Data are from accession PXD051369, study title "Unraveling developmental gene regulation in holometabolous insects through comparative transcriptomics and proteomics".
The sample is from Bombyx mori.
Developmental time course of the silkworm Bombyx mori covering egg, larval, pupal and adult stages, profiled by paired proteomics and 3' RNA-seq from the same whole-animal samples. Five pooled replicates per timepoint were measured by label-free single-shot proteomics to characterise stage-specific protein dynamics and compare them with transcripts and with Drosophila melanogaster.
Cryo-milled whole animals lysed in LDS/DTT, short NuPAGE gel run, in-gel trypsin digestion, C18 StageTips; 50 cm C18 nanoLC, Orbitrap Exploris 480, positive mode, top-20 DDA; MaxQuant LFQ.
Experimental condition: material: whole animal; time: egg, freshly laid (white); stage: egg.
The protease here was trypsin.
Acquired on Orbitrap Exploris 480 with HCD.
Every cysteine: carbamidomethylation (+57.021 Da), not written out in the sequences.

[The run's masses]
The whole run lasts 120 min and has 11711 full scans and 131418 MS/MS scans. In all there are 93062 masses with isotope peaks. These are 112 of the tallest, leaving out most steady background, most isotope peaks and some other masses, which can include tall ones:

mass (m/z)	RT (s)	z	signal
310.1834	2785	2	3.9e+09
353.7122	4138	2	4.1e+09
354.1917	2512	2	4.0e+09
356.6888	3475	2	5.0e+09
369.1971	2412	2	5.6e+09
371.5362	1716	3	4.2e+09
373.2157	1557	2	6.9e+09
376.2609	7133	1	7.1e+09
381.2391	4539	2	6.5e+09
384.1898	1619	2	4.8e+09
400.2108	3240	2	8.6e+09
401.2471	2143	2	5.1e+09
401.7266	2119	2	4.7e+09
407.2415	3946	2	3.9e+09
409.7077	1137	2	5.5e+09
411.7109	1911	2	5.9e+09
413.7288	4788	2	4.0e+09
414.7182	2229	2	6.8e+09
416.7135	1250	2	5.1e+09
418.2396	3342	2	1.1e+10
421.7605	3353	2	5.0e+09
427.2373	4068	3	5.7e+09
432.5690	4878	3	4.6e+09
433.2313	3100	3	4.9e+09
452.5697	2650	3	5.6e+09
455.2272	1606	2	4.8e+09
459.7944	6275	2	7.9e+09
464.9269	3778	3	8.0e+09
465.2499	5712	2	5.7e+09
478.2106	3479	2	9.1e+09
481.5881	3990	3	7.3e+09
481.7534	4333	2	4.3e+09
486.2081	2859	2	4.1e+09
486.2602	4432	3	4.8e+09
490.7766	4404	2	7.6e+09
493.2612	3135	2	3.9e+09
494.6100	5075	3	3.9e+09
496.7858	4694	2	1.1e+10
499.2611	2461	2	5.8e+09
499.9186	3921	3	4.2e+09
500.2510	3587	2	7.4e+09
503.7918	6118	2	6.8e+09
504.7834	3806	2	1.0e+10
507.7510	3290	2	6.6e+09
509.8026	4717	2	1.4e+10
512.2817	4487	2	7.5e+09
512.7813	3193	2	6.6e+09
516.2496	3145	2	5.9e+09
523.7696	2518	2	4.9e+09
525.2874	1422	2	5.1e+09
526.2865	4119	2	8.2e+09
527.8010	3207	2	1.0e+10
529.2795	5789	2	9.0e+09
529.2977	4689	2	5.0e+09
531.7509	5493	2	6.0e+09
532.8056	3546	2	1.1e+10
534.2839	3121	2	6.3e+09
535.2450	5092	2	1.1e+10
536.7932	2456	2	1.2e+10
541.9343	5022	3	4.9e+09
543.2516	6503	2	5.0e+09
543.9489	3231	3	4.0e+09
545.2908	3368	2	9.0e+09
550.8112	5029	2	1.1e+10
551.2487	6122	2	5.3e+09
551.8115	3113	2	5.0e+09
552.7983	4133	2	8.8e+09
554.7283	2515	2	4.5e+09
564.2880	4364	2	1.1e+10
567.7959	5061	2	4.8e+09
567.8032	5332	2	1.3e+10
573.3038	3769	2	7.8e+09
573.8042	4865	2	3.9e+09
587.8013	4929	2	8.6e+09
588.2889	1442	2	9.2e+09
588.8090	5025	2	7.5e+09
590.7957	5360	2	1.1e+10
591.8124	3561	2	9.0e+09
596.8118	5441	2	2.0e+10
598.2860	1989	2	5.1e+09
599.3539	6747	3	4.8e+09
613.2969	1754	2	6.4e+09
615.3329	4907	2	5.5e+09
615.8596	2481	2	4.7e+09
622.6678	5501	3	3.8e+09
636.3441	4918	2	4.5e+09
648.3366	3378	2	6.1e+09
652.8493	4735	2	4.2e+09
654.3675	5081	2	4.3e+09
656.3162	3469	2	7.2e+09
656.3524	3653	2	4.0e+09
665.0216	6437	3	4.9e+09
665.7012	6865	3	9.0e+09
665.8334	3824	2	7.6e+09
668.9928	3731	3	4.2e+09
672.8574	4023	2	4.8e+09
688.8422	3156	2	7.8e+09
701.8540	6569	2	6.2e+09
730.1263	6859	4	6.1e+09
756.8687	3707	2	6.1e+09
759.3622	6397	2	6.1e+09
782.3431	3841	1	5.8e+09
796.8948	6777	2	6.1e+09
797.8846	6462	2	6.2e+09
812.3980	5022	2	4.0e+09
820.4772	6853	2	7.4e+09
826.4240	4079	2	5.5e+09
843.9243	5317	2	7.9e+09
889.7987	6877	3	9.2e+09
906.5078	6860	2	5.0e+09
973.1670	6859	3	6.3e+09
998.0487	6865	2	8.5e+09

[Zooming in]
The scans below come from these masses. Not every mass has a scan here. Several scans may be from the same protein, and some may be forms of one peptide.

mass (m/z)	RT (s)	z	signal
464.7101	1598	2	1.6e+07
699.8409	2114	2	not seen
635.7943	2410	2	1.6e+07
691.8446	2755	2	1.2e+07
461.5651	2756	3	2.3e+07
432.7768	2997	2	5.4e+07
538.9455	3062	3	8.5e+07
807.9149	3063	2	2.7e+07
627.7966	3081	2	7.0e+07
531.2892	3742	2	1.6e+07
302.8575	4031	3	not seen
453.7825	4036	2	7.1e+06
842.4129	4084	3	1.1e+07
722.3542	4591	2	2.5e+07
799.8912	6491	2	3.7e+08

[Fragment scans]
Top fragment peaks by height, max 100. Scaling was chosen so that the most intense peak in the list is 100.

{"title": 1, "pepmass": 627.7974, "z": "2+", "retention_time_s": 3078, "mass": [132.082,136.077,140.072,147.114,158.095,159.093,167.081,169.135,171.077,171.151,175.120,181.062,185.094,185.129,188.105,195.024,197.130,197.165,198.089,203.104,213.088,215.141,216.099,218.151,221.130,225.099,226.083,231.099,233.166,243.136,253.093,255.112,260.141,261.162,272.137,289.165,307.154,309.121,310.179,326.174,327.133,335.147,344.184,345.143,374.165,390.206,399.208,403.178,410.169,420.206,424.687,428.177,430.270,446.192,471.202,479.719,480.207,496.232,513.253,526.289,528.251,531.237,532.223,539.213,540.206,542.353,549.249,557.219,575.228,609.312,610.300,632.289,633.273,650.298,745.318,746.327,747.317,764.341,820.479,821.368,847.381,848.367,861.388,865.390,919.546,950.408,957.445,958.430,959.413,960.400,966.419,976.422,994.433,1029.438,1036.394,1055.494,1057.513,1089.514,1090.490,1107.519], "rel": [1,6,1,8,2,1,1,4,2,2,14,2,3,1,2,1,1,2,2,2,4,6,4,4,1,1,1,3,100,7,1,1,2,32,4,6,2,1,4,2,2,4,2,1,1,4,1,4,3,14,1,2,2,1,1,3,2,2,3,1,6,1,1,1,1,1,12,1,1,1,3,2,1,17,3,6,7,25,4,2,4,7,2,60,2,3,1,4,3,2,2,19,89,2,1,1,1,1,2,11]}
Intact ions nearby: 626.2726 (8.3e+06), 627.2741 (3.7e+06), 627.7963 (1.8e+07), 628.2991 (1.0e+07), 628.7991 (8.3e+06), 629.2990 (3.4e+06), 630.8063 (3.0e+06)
Candidate peptides: {"FLETNTEMNR": "99%"}
Ions assigned: 175.12 = y1 | 289.17 = y2 | 420.21 = y3 | 549.25 = y4 | 650.30 = y5 | 764.34 = y6 | 865.39 = y7 | 994.43 = y8 | 1107.52 = y9 | 261.16 = b2 | 390.21 = b3 | 158.10 = y1-NH3 | 272.14 = y2-NH3 | 403.18 = y3-NH3 | 531.24 = y4-H2O | 532.22 = y4-NH3 | 632.29 = y5-H2O | 633.27 = y5-NH3 | 746.33 = y6-H2O | 747.32 = y6-NH3 | 374.17 = y6-NH3++ | 847.38 = y7-H2O | 848.37 = y7-NH3 | 424.69 = y7-NH3++ | 976.42 = y8-H2O | 1089.51 = y9-H2O | 1090.49 = y9-NH3 | 233.17 = a2 | 188.11 = int TN-CO | 198.09 = int TN-H2O | 203.10 = int ET-CO | 213.09 = int ET-H2O | 215.14 = int LE-CO | 216.10 = int TN | 231.10 = int ET | 243.14 = int LE | 326.17 = int LET-H2O | 327.13 = int ETN-H2O | 344.18 = int LET | 345.14 = int ETN | 446.19 = int ETNT

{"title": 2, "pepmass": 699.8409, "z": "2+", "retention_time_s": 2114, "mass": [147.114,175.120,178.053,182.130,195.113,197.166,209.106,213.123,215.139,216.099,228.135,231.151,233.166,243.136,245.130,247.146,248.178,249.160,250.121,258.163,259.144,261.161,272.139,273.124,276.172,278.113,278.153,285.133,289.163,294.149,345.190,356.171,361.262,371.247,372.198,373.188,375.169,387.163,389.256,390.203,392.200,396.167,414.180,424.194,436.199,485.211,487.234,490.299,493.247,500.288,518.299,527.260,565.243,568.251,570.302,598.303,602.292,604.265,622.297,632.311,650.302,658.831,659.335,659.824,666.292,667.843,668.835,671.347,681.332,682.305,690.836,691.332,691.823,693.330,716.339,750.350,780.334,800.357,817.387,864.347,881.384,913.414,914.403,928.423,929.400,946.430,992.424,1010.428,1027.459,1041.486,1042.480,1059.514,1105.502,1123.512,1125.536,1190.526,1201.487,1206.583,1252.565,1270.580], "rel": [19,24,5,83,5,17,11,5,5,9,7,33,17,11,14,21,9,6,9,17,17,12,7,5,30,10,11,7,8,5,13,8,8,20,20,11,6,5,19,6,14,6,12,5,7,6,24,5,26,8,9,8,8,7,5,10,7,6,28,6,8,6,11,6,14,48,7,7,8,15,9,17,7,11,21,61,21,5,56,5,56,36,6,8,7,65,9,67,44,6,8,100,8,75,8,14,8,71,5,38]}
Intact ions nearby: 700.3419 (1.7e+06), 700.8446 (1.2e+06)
Candidate peptides: {"KFLETNTEM[Oxidation]NR": "99%"}
Ions assigned: 175.12 = y1 | 289.16 = y2 | 436.20 = y3 | 565.24 = y4 | 666.29 = y5 | 780.33 = y6 | 881.38 = y7 | 1010.43 = y8 | 1123.51 = y9 | 1270.58 = y10 | 276.17 = b2 | 389.26 = b3 | 518.30 = b4 | 272.14 = y2-NH3 | 372.20 = y3-CH4SO | 602.29 = y5-CH4SO | 716.34 = y6-CH4SO | 817.39 = y7-CH4SO | 946.43 = y8-CH4SO | 992.42 = y8-H2O | 1059.51 = y9-CH4SO | 1105.50 = y9-H2O | 1206.58 = y10-CH4SO | 1252.57 = y10-H2O | 258.16 = b2-H2O | 259.14 = b2-NH3 | 371.25 = b3-H2O | 500.29 = b4-H2O | 248.18 = a2 | 361.26 = a3 | 667.84 = p-CH4SO++ | 690.84 = p-H2O++ | 691.33 = p-NH3++ | 390.20 = int FLE

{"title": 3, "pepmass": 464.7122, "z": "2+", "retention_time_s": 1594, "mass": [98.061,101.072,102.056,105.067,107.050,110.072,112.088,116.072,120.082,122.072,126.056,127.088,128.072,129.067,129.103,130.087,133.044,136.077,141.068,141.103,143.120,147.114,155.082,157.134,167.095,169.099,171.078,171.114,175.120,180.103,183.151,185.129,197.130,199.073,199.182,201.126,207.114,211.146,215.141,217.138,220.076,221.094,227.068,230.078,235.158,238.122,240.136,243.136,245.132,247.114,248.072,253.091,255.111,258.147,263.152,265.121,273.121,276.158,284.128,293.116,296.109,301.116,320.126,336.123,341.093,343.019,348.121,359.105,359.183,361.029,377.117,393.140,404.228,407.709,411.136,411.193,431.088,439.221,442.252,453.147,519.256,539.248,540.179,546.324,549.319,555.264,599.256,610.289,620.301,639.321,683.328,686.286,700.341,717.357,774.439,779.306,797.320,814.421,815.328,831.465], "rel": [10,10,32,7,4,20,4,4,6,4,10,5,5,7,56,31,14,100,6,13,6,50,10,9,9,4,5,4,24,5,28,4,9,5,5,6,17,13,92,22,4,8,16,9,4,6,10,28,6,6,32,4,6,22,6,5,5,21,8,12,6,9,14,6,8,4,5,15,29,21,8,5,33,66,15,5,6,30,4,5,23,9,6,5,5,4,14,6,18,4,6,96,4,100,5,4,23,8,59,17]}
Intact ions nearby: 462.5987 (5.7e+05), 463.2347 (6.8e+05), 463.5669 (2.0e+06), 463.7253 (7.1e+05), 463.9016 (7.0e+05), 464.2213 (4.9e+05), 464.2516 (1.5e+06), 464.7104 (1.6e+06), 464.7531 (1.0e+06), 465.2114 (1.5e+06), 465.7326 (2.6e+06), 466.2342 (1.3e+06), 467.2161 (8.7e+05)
Candidate peptides: {"LESCYEK": "99%"}
Ions assigned: 147.11 = y1 | 276.16 = y2 | 439.22 = y3 | 599.26 = y4 | 686.29 = y5 | 815.33 = y6 | 243.14 = b2 | 129.10 = y1-H2O | 130.09 = y1-NH3 | 258.15 = y2-H2O | 797.32 = y6-H2O | 215.14 = a2 | 359.11 = int ESC-H2O | 377.12 = int ESC | 411.14 = int SCY | 453.15 = int CYE | 540.18 = int ESCY | 102.06 = Imm-E | 133.04 = Imm-C(cam) | 136.08 = Imm-Y

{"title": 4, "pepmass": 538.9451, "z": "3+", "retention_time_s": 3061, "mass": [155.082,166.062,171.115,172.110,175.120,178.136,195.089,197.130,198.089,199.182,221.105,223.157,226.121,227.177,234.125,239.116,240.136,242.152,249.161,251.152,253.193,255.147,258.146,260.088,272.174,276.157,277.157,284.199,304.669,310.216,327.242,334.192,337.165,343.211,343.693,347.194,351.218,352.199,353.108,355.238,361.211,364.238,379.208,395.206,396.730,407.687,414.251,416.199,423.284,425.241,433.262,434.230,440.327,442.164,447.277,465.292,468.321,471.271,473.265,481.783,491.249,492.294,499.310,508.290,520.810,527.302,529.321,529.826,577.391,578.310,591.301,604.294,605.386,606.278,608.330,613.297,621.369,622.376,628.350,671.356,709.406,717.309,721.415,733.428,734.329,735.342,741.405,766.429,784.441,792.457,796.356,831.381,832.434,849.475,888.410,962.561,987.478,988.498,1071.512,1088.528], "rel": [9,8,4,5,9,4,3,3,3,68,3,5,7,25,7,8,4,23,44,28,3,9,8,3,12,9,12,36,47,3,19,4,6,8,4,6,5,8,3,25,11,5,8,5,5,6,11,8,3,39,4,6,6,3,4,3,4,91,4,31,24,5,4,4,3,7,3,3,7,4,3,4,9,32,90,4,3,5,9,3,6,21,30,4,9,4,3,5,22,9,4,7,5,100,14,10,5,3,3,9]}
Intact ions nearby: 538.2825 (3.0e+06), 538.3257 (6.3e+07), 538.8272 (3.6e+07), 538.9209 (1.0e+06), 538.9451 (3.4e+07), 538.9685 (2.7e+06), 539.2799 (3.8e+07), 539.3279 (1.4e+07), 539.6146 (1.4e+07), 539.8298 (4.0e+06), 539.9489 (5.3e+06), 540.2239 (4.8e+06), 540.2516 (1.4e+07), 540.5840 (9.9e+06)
Candidate peptides: {"YIIHTVGPQDGSAEK": "99%"}
Ions assigned: 276.16 = y2 | 347.19 = y3 | 434.23 = y4 | 491.25 = y5 | 606.28 = y6 | 734.33 = y7 | 831.38 = y8 | 416.20 = y8++ | 888.41 = y9 | 987.48 = y10 | 1088.53 = y11 | 613.30 = y12++ | 277.16 = b2 | 527.30 = b4 | 628.35 = b5 | 784.44 = b7 | 591.30 = b11++ | 258.15 = y2-H2O | 717.31 = y7-NH3 | 407.69 = y8-NH3++ | 1071.51 = y11-NH3 | 604.29 = y12-H2O++ | 255.15 = b4-H2O++ | 709.41 = b6-H2O | 766.43 = b7-H2O | 249.16 = a2 | 260.09 = int DGS | 334.19 = int IHT-H2O | 352.20 = int IHT | 364.24 = int IIH | 395.21 = int HTVG
Apparently also in the isolation window: LLGALHGAAPR/2 at m/z 538.33, with 175.12 = y1 | 227.18 = b2 | 272.17 = y2 | 284.20 = b3 | 343.21 = y3 | 355.24 = b4 | 414.25 = y4 | 468.32 = b5 | 471.27 = y5 | 608.33 = y6 | 721.42 = y7 | 792.46 = y8 | 849.48 = y9 | 962.56 = y10

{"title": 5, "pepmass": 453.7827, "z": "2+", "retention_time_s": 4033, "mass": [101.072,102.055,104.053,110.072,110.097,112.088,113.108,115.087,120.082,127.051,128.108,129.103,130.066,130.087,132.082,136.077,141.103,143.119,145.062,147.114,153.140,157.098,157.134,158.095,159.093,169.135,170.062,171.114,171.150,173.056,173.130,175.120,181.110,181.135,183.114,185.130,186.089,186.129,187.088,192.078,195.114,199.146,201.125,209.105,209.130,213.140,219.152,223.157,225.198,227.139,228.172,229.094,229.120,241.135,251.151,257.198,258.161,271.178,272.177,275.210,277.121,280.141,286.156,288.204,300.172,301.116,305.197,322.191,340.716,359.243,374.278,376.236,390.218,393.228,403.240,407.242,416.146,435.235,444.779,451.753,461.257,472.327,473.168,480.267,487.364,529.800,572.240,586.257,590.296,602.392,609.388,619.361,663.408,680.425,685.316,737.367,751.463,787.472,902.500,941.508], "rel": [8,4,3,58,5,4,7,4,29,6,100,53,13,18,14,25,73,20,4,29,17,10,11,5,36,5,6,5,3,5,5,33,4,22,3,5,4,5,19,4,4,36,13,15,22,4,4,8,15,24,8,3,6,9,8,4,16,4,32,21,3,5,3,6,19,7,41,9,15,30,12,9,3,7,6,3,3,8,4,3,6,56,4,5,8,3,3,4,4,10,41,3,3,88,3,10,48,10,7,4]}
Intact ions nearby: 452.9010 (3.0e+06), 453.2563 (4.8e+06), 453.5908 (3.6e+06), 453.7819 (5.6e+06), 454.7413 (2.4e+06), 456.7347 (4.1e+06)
Candidate peptides: {"[Acetyl]-LAAHIALR": "85%"}
Ions assigned: 175.12 = y1 | 288.20 = y2 | 359.24 = y3 | 472.33 = y4 | 609.39 = y5 | 305.20 = y5++ | 680.43 = y6 | 340.72 = y6++ | 751.46 = y7 | 376.24 = y7++ | 227.14 = b2 | 435.24 = b4 | 619.36 = b6 | 158.10 = y1-NH3 | 271.18 = y2-NH3 | 209.13 = b2-H2O | 128.11 = a1 | 199.15 = a2 | 407.24 = a4 | 444.78 = p-H2O++ | 157.13 = int IA-CO | 181.11 = int AH-CO | 185.13 = int IA | 209.11 = int AH | 223.16 = int HI-CO | 251.15 = int HI | 280.14 = int AAH | 322.19 = int AHI | 393.23 = int AAHI | 110.07 = Imm-H | 112.09 = Imm-R-NH3

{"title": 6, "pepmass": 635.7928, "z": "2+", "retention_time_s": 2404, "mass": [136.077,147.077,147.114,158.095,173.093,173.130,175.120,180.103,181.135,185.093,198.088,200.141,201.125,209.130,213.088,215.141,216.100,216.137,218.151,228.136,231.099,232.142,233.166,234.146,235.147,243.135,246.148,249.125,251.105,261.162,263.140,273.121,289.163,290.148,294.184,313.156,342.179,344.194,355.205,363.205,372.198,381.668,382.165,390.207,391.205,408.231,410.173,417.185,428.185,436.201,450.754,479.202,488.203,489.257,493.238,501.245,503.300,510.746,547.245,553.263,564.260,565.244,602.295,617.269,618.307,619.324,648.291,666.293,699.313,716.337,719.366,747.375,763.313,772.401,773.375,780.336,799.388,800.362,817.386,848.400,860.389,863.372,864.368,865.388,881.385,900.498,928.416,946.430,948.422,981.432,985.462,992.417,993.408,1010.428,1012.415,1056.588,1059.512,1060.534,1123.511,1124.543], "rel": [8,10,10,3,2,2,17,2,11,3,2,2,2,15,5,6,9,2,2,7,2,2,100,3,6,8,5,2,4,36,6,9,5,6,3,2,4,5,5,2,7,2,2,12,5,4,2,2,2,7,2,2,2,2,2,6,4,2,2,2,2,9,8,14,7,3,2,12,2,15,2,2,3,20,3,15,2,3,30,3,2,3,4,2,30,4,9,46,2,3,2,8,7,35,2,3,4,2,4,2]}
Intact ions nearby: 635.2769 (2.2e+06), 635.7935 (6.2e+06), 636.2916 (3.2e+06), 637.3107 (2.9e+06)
Compared with scan 1, the neutral mass is about 15.99 Da heavier. Recurring here: scan 1's b2, b3, y1 and y2. Moved by the same mass: that scan's y3 to 436.20, y4 to 565.24, y5 to 666.29, y6 to 780.34, y7 to 881.39.
Candidate peptides: {"FLETNTEM[Oxidation]NR": "99%"}
Ions assigned: 175.12 = y1 | 289.16 = y2 | 436.20 = y3 | 565.24 = y4 | 666.29 = y5 | 780.34 = y6 | 881.39 = y7 | 1010.43 = y8 | 1123.51 = y9 | 261.16 = b2 | 390.21 = b3 | 158.10 = y1-NH3 | 501.25 = y4-CH4SO | 602.30 = y5-CH4SO | 716.34 = y6-CH4SO | 763.31 = y6-NH3 | 381.67 = y6-H2O++ | 863.37 = y7-H2O | 946.43 = y8-CH4SO | 992.42 = y8-H2O | 993.41 = y8-NH3 | 1059.51 = y9-CH4SO | 372.20 = b3-H2O | 817.39 = b7-H2O | 233.17 = a2 | 198.09 = int TN-H2O | 213.09 = int ET-H2O | 215.14 = int LE-CO | 216.10 = int TN | 231.10 = int ET | 243.14 = int LE

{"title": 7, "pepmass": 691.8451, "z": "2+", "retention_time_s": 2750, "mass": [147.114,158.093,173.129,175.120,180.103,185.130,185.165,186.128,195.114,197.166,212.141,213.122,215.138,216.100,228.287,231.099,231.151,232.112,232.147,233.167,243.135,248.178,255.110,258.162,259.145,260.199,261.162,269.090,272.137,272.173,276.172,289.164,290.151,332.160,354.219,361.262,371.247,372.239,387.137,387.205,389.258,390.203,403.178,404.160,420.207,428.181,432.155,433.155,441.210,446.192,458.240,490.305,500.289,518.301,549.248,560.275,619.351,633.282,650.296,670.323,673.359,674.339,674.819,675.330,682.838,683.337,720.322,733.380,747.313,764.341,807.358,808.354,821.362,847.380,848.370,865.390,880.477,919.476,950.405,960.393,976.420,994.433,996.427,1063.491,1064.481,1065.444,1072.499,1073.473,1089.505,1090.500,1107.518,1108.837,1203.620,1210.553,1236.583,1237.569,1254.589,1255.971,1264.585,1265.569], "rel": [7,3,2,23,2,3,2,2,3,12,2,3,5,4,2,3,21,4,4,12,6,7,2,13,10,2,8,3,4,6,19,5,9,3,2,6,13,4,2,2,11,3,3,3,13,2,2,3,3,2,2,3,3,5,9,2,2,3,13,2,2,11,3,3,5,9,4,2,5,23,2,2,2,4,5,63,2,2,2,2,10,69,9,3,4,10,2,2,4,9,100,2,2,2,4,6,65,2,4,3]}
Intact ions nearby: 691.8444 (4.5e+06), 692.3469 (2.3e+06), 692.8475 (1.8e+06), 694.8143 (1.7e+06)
Compared with scan 2, this peptide measures about 15.99 Da lighter. Shared peaks include scan 2's b2, b3, b4, y1 and y2. Moved by the same mass: scan 2's y3 to 420.21, y4 to 549.25, y5 to 650.30, y6 to 764.34, y7 to 865.39.
Candidate peptides: {"KFLETNTEMNR": "99%"}
Ions assigned: 175.12 = y1 | 289.16 = y2 | 420.21 = y3 | 549.25 = y4 | 650.30 = y5 | 764.34 = y6 | 865.39 = y7 | 994.43 = y8 | 1107.52 = y9 | 1254.59 = y10 | 276.17 = b2 | 389.26 = b3 | 518.30 = b4 | 619.35 = b5 | 158.09 = y1-NH3 | 272.14 = y2-NH3 | 403.18 = y3-NH3 | 747.31 = y6-NH3 | 847.38 = y7-H2O | 848.37 = y7-NH3 | 976.42 = y8-H2O | 1089.51 = y9-H2O | 1090.50 = y9-NH3 | 1236.58 = y10-H2O | 1237.57 = y10-NH3 | 258.16 = b2-H2O | 259.15 = b2-NH3 | 371.25 = b3-H2O | 500.29 = b4-H2O | 248.18 = a2 | 361.26 = a3 | 490.31 = a4 | 682.84 = p-H2O++ | 683.34 = p-NH3++ | 216.10 = int TN | 231.10 = int ET | 233.17 = int FL-CO | 243.14 = int LE | 261.16 = int FL | 390.20 = int FLE | 446.19 = int ETNT

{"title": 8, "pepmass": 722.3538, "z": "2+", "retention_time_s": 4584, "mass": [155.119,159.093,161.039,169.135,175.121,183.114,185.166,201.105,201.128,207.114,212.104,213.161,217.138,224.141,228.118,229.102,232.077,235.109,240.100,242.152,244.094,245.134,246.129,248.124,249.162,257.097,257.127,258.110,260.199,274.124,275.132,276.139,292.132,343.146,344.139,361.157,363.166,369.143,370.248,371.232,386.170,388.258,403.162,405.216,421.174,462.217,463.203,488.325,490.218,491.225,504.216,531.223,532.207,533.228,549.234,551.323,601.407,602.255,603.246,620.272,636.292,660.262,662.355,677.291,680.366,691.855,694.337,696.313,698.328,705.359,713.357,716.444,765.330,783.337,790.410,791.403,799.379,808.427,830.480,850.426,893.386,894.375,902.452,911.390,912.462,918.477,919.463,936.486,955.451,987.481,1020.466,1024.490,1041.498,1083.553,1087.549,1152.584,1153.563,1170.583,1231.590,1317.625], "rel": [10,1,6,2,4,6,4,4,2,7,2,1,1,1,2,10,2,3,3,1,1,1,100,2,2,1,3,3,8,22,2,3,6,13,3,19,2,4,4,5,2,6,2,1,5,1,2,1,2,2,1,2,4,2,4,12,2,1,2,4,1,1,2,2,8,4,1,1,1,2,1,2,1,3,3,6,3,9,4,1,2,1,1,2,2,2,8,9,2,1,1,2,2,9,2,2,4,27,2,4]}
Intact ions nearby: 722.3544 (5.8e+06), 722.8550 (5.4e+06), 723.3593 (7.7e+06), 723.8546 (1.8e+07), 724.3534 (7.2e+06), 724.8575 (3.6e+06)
Candidate peptides: {"CLSFQQEYQIK": "99%"}
Ions assigned: 260.20 = y2 | 388.26 = y3 | 551.32 = y4 | 680.37 = y5 | 808.43 = y6 | 936.49 = y7 | 1083.55 = y8 | 1170.58 = y9 | 274.12 = b2 | 361.16 = b3 | 636.29 = b5 | 893.39 = b7 | 370.25 = y3-H2O | 371.23 = y3-NH3 | 662.36 = y5-H2O | 790.41 = y6-H2O | 791.40 = y6-NH3 | 918.48 = y7-H2O | 919.46 = y7-NH3 | 1152.58 = y9-H2O | 1153.56 = y9-NH3 | 343.15 = b3-H2O | 490.22 = b4-H2O | 246.13 = a2 | 713.36 = p-H2O++ | 207.11 = int SF-CO | 235.11 = int SF | 240.10 = int QE-H2O | 242.15 = int QI | 257.13 = int QQ | 258.11 = int QE | 276.14 = int FQ | 292.13 = int YQ | 363.17 = int SFQ | 386.17 = int QQE | 403.16 = int QEY-H2O | 405.22 = int YQI | 421.17 = int QEY | 491.23 = int SFQQ | 549.23 = int QQEY

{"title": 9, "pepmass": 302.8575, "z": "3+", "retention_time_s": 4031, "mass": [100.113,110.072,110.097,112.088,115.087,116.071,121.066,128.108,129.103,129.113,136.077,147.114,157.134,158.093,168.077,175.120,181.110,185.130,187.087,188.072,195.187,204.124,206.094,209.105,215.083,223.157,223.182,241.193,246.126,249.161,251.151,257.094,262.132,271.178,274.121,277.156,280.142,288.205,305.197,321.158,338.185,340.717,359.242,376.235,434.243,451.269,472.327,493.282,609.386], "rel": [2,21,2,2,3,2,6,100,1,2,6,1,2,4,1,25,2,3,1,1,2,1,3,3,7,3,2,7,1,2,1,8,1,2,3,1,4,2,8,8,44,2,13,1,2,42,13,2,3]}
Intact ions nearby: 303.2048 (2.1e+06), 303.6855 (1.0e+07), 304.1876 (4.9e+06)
Same neutral mass as scan 5, in a different charge state and at about the same time. Recurring here: scan 5's y1, y2, y3, y4, y5, y5++, y6++ and y7++.
Candidate peptides: {"[Acetyl]-LAAHIALR": "85%"}
Ions assigned: 175.12 = y1 | 288.21 = y2 | 359.24 = y3 | 472.33 = y4 | 609.39 = y5 | 305.20 = y5++ | 340.72 = y6++ | 376.24 = y7++ | 158.09 = y1-NH3 | 271.18 = y2-NH3 | 128.11 = a1 | 157.13 = int IA-CO | 181.11 = int AH-CO | 185.13 = int IA | 209.11 = int AH | 223.16 = int HI-CO | 251.15 = int HI | 280.14 = int AAH | 110.07 = Imm-H | 112.09 = Imm-R-NH3 | 129.11 = Imm-R

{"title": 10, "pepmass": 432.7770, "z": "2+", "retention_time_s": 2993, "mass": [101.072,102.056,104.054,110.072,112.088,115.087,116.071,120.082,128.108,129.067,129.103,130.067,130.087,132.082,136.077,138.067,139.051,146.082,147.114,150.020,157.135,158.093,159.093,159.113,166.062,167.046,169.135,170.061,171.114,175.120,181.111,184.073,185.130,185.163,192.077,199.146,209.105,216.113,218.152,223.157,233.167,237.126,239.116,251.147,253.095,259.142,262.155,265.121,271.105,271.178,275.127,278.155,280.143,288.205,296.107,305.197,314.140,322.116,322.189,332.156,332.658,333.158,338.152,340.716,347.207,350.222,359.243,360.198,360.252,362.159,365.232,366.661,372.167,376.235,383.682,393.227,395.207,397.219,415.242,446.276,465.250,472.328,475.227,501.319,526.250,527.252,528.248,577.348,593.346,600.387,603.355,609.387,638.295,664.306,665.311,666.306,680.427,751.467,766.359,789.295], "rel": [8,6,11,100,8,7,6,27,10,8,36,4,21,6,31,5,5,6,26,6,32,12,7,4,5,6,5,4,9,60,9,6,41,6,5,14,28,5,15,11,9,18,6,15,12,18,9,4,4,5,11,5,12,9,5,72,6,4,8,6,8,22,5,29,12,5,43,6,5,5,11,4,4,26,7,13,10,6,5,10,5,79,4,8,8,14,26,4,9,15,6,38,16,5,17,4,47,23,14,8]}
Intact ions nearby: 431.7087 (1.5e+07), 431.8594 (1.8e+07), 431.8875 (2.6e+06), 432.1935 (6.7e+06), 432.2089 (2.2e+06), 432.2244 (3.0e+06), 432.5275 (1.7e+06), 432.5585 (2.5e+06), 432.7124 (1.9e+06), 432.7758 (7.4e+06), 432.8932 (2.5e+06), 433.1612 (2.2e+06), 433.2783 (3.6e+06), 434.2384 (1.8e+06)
Relative to scan 9, the neutral mass is about 42.01 Da lighter. Shared peaks include that scan's y1, y2, y3, y4, y5, y5++, y6++ and y7++.
Candidate peptides: {"LAAHIALR": "99%"}
Ions assigned: 175.12 = y1 | 288.21 = y2 | 359.24 = y3 | 472.33 = y4 | 609.39 = y5 | 305.20 = y5++ | 680.43 = y6 | 340.72 = y6++ | 751.47 = y7 | 376.24 = y7++ | 185.13 = b2 | 393.23 = b4 | 577.35 = b6 | 158.09 = y1-NH3 | 271.18 = y2-NH3 | 157.14 = a2 | 365.23 = a4 | 181.11 = int AH-CO | 209.11 = int AH | 280.14 = int AAH | 322.19 = int AHI | 110.07 = Imm-H | 112.09 = Imm-R-NH3

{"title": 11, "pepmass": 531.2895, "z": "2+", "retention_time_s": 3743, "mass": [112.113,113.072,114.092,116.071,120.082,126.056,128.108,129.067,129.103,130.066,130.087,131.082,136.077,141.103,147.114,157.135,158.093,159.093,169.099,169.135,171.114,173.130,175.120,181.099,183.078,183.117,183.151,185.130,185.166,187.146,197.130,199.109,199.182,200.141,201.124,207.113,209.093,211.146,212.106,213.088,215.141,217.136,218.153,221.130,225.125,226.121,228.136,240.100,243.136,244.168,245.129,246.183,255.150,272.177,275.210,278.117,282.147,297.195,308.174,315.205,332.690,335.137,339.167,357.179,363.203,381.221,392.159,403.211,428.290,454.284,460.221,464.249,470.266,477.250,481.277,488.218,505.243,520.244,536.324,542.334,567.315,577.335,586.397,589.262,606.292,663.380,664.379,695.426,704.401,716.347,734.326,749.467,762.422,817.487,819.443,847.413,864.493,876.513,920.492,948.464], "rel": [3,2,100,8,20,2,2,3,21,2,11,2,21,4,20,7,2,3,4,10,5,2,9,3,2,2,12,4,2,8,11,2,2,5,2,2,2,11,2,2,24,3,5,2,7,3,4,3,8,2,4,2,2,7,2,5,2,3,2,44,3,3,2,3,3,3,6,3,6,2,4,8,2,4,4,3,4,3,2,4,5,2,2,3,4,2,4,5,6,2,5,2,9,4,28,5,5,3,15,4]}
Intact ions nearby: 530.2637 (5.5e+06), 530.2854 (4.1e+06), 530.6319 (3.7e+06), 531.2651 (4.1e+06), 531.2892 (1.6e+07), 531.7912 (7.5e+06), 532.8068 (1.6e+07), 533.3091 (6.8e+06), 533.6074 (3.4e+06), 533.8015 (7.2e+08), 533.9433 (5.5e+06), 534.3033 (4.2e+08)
Candidate peptides: {"[Acetyl]-VTGGYNLPAK": "90%"}
Ions assigned: 147.11 = y1 | 218.15 = y2 | 315.21 = y3 | 428.29 = y4 | 542.33 = y5 | 762.42 = y7 | 819.44 = y8 | 920.49 = y9 | 243.14 = b2 | 357.18 = b4 | 520.24 = b5 | 129.10 = y1-H2O | 130.09 = y1-NH3 | 200.14 = y2-H2O | 201.12 = y2-NH3 | 297.20 = y3-H2O | 225.13 = b2-H2O | 282.15 = b3-H2O | 339.17 = b4-H2O | 114.09 = a1 | 215.14 = a2 | 141.10 = int PA-CO | 169.10 = int PA | 183.15 = int LP-CO | 211.15 = int LP | 228.14 = int NL | 278.12 = int YN | 335.14 = int GYN | 392.16 = int GGYN | 136.08 = Imm-Y

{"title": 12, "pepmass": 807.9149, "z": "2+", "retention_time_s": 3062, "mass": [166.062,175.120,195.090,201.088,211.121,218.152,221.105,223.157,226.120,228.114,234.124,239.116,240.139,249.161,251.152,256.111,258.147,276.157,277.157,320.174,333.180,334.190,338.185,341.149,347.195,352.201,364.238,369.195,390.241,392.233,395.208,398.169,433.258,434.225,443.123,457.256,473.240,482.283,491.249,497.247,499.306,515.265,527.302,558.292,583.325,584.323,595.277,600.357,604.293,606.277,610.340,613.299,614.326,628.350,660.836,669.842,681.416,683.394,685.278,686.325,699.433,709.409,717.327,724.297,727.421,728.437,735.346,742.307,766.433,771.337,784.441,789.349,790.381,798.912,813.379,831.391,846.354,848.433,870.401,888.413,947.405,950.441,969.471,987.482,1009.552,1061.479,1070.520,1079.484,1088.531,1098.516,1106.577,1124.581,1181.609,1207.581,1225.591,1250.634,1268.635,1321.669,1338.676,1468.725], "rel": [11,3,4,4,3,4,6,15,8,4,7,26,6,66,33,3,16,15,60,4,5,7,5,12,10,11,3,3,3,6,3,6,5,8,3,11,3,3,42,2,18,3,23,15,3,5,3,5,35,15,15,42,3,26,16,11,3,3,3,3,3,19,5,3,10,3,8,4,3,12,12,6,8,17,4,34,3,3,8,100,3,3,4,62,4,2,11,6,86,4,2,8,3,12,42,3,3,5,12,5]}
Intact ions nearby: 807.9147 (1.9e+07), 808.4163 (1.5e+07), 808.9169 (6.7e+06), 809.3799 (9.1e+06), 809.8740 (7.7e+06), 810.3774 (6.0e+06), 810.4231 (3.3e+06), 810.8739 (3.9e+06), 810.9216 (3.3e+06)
The same neutral mass as scan 4, at another charge and at about the same time. Shared peaks include scan 4's y4, y5, y6, y8, y9, y10, y11 and y12++.
Candidate peptides: {"YIIHTVGPQDGSAEK": "99%"}
Ions assigned: 276.16 = y2 | 347.20 = y3 | 434.23 = y4 | 491.25 = y5 | 606.28 = y6 | 831.39 = y8 | 888.41 = y9 | 987.48 = y10 | 1088.53 = y11 | 1225.59 = y12 | 613.30 = y12++ | 1338.68 = y13 | 669.84 = y13++ | 277.16 = b2 | 390.24 = b3 | 527.30 = b4 | 628.35 = b5 | 727.42 = b6 | 784.44 = b7 | 1009.55 = b9 | 1124.58 = b10 | 1181.61 = b11 | 1268.64 = b12 | 1468.73 = b14 | 258.15 = y2-H2O | 473.24 = y5-H2O | 813.38 = y8-H2O | 870.40 = y9-H2O | 969.47 = y10-H2O | 1070.52 = y11-H2O | 1207.58 = y12-H2O | 604.29 = y12-H2O++ | 660.84 = y13-H2O++ | 610.34 = b5-H2O | 709.41 = b6-H2O | 766.43 = b7-H2O | 1106.58 = b10-H2O | 1250.63 = b12-H2O | 1321.67 = b13-H2O | 249.16 = a2 | 499.31 = a4 | 600.36 = a5 | 798.91 = p-H2O++ | 201.09 = int AE | 211.12 = int HT-CO | 221.11 = int HT-H2O | 223.16 = int IH-CO | 226.12 = int PQ | 239.12 = int HT | 251.15 = int IH | 320.17 = int HTV-H2O | 334.19 = int IHT-H2O | 338.19 = int HTV | 341.15 = int PQD | 352.20 = int IHT | 364.24 = int IIH | 395.21 = int HTVG | 398.17 = int GPQD

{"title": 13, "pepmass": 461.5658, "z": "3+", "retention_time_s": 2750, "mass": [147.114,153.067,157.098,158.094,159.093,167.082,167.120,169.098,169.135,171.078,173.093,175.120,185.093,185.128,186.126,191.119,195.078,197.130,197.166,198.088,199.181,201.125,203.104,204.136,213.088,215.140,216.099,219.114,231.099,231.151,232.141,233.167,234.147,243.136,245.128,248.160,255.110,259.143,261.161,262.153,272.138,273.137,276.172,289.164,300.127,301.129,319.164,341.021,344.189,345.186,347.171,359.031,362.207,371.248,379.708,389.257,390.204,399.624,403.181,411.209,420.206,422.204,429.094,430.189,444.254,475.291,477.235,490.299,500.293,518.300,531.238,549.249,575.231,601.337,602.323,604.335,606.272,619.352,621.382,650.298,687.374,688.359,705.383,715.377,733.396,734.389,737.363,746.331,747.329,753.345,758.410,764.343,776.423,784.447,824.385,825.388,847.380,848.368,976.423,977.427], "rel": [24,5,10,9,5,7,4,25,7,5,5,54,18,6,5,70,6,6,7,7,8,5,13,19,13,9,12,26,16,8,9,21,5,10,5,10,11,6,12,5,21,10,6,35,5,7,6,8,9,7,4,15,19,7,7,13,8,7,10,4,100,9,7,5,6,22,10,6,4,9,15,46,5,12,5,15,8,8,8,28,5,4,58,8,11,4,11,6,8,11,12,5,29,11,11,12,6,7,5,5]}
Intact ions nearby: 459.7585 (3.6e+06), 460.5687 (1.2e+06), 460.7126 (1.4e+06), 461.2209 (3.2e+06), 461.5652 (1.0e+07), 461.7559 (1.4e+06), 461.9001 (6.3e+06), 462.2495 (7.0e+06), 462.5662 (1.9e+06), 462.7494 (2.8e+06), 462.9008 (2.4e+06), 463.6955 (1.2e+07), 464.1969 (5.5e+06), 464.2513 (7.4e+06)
Same neutral mass as scan 7, at another charge and at about the same time. Shared peaks include scan 7's b4, b5, y1, y2, y3, y4, y5 and y6.
Candidate peptides: {"KFLETNTEMNR": "99%"}
Ions assigned: 175.12 = y1 | 289.16 = y2 | 420.21 = y3 | 549.25 = y4 | 650.30 = y5 | 764.34 = y6 | 276.17 = b2 | 389.26 = b3 | 518.30 = b4 | 619.35 = b5 | 733.40 = b6 | 158.09 = y1-NH3 | 272.14 = y2-NH3 | 403.18 = y3-NH3 | 531.24 = y4-H2O | 746.33 = y6-H2O | 847.38 = y7-H2O | 848.37 = y7-NH3 | 976.42 = y8-H2O | 259.14 = b2-NH3 | 371.25 = b3-H2O | 186.13 = b3-H2O++ | 500.29 = b4-H2O | 601.34 = b5-H2O | 602.32 = b5-NH3 | 715.38 = b6-H2O | 390.20 = int FLE | 977.43 = y8-H2O 13C
Apparently also in the isolation window: FATELNTK/2 at m/z 462.25, with 147.11 = y1 | 219.11 = b2 | 248.16 = y2 | 362.21 = y3 | 475.29 = y4 | 604.34 = y5 | 705.38 = y6 | 776.42 = y7

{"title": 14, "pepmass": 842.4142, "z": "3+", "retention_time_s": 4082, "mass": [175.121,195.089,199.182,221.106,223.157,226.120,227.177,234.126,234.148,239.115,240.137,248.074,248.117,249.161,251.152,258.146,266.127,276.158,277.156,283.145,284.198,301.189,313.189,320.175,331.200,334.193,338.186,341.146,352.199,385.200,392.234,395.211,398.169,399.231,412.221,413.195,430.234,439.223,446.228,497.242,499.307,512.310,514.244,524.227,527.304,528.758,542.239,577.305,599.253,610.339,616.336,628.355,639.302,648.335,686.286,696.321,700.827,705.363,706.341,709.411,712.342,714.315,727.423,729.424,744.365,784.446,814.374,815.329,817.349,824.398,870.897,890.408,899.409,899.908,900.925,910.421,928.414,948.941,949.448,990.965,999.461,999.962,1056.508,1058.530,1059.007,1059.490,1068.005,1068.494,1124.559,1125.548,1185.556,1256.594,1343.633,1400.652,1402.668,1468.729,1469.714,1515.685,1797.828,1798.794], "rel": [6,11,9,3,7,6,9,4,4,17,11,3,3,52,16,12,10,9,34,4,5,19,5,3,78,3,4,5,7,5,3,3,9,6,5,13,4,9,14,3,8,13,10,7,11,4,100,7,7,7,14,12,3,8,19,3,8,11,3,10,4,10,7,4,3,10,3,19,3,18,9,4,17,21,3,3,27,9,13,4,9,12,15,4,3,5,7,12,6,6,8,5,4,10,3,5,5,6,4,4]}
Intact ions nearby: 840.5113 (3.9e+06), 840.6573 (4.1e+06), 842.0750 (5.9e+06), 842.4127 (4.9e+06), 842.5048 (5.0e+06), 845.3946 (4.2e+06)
Candidate peptides: {"YIIHTVGPQDGSAEKLESCYEK via the M+1 peak": "99%"}
Ions assigned: 276.16 = y2 | 439.22 = y3 | 599.25 = y4 | 686.29 = y5 | 815.33 = y6 | 928.41 = y7 | 1056.51 = y8 | 528.76 = y8++ | 1185.56 = y9 | 1256.59 = y10 | 1343.63 = y11 | 1400.65 = y12 | 700.83 = y12++ | 1515.69 = y13 | 870.90 = y15++ | 1797.83 = y16 | 899.41 = y16++ | 948.94 = y17++ | 999.46 = y18++ | 1068.01 = y19++ | 1124.56 = y20++ | 277.16 = b2 | 527.30 = b4 | 628.36 = b5 | 727.42 = b6 | 784.45 = b7 | 1468.73 = b14 | 258.15 = y2-H2O | 910.42 = y7-H2O | 890.41 = y16-H2O++ | 990.97 = y18-NH3++ | 1059.01 = y19-H2O++ | 1059.49 = y19-NH3++ | 610.34 = b5-H2O | 709.41 = b6-H2O | 249.16 = a2 | 499.31 = a4 | 283.15 = int GPQ | 320.18 = int HTV-H2O | 334.19 = int IHT-H2O | 338.19 = int HTV | 341.15 = int PQD | 352.20 = int IHT | 398.17 = int GPQD | 899.91 = y16++ 13C | 949.45 = y17++ 13C | 999.96 = y18++ 13C

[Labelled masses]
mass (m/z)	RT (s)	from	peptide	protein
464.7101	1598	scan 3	LESCYEK	LRP16 protein (Q1HPZ5)
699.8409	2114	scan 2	KFLETNTEM[Oxidation]NR	LRP16 protein (Q1HPZ5)
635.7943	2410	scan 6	FLETNTEM[Oxidation]NR	LRP16 protein (Q1HPZ5)
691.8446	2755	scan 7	KFLETNTEMNR	LRP16 protein (Q1HPZ5)
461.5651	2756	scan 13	KFLETNTEMNR	LRP16 protein (Q1HPZ5)
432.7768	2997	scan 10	LAAHIALR	LRP16 protein (Q1HPZ5)
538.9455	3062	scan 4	YIIHTVGPQDGSAEK	LRP16 protein (Q1HPZ5)
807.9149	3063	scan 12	YIIHTVGPQDGSAEK	LRP16 protein (Q1HPZ5)
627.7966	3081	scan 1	FLETNTEMNR	LRP16 protein (Q1HPZ5)
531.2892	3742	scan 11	[Acetyl]-VTGGYNLPAK	LRP16 protein (Q1HPZ5)
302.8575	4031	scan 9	[Acetyl]-LAAHIALR	LRP16 protein (Q1HPZ5)
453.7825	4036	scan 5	[Acetyl]-LAAHIALR	LRP16 protein (Q1HPZ5)
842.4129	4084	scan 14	YIIHTVGPQDGSAEKLESCYEK via the M+1 peak	LRP16 protein (Q1HPZ5)
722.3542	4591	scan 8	CLSFQQEYQIK	LRP16 protein (Q1HPZ5)
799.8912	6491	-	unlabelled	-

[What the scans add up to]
- Scans 1, 2, 3, 4, 5, 6, 7, 8, 9, 10, 11, 12, 13 and 14: 8 peptides of LRP16 protein (732954, Q1HPZ5). These scans cover residues 169-211, 229-236 and 240-250 of its 275 residues.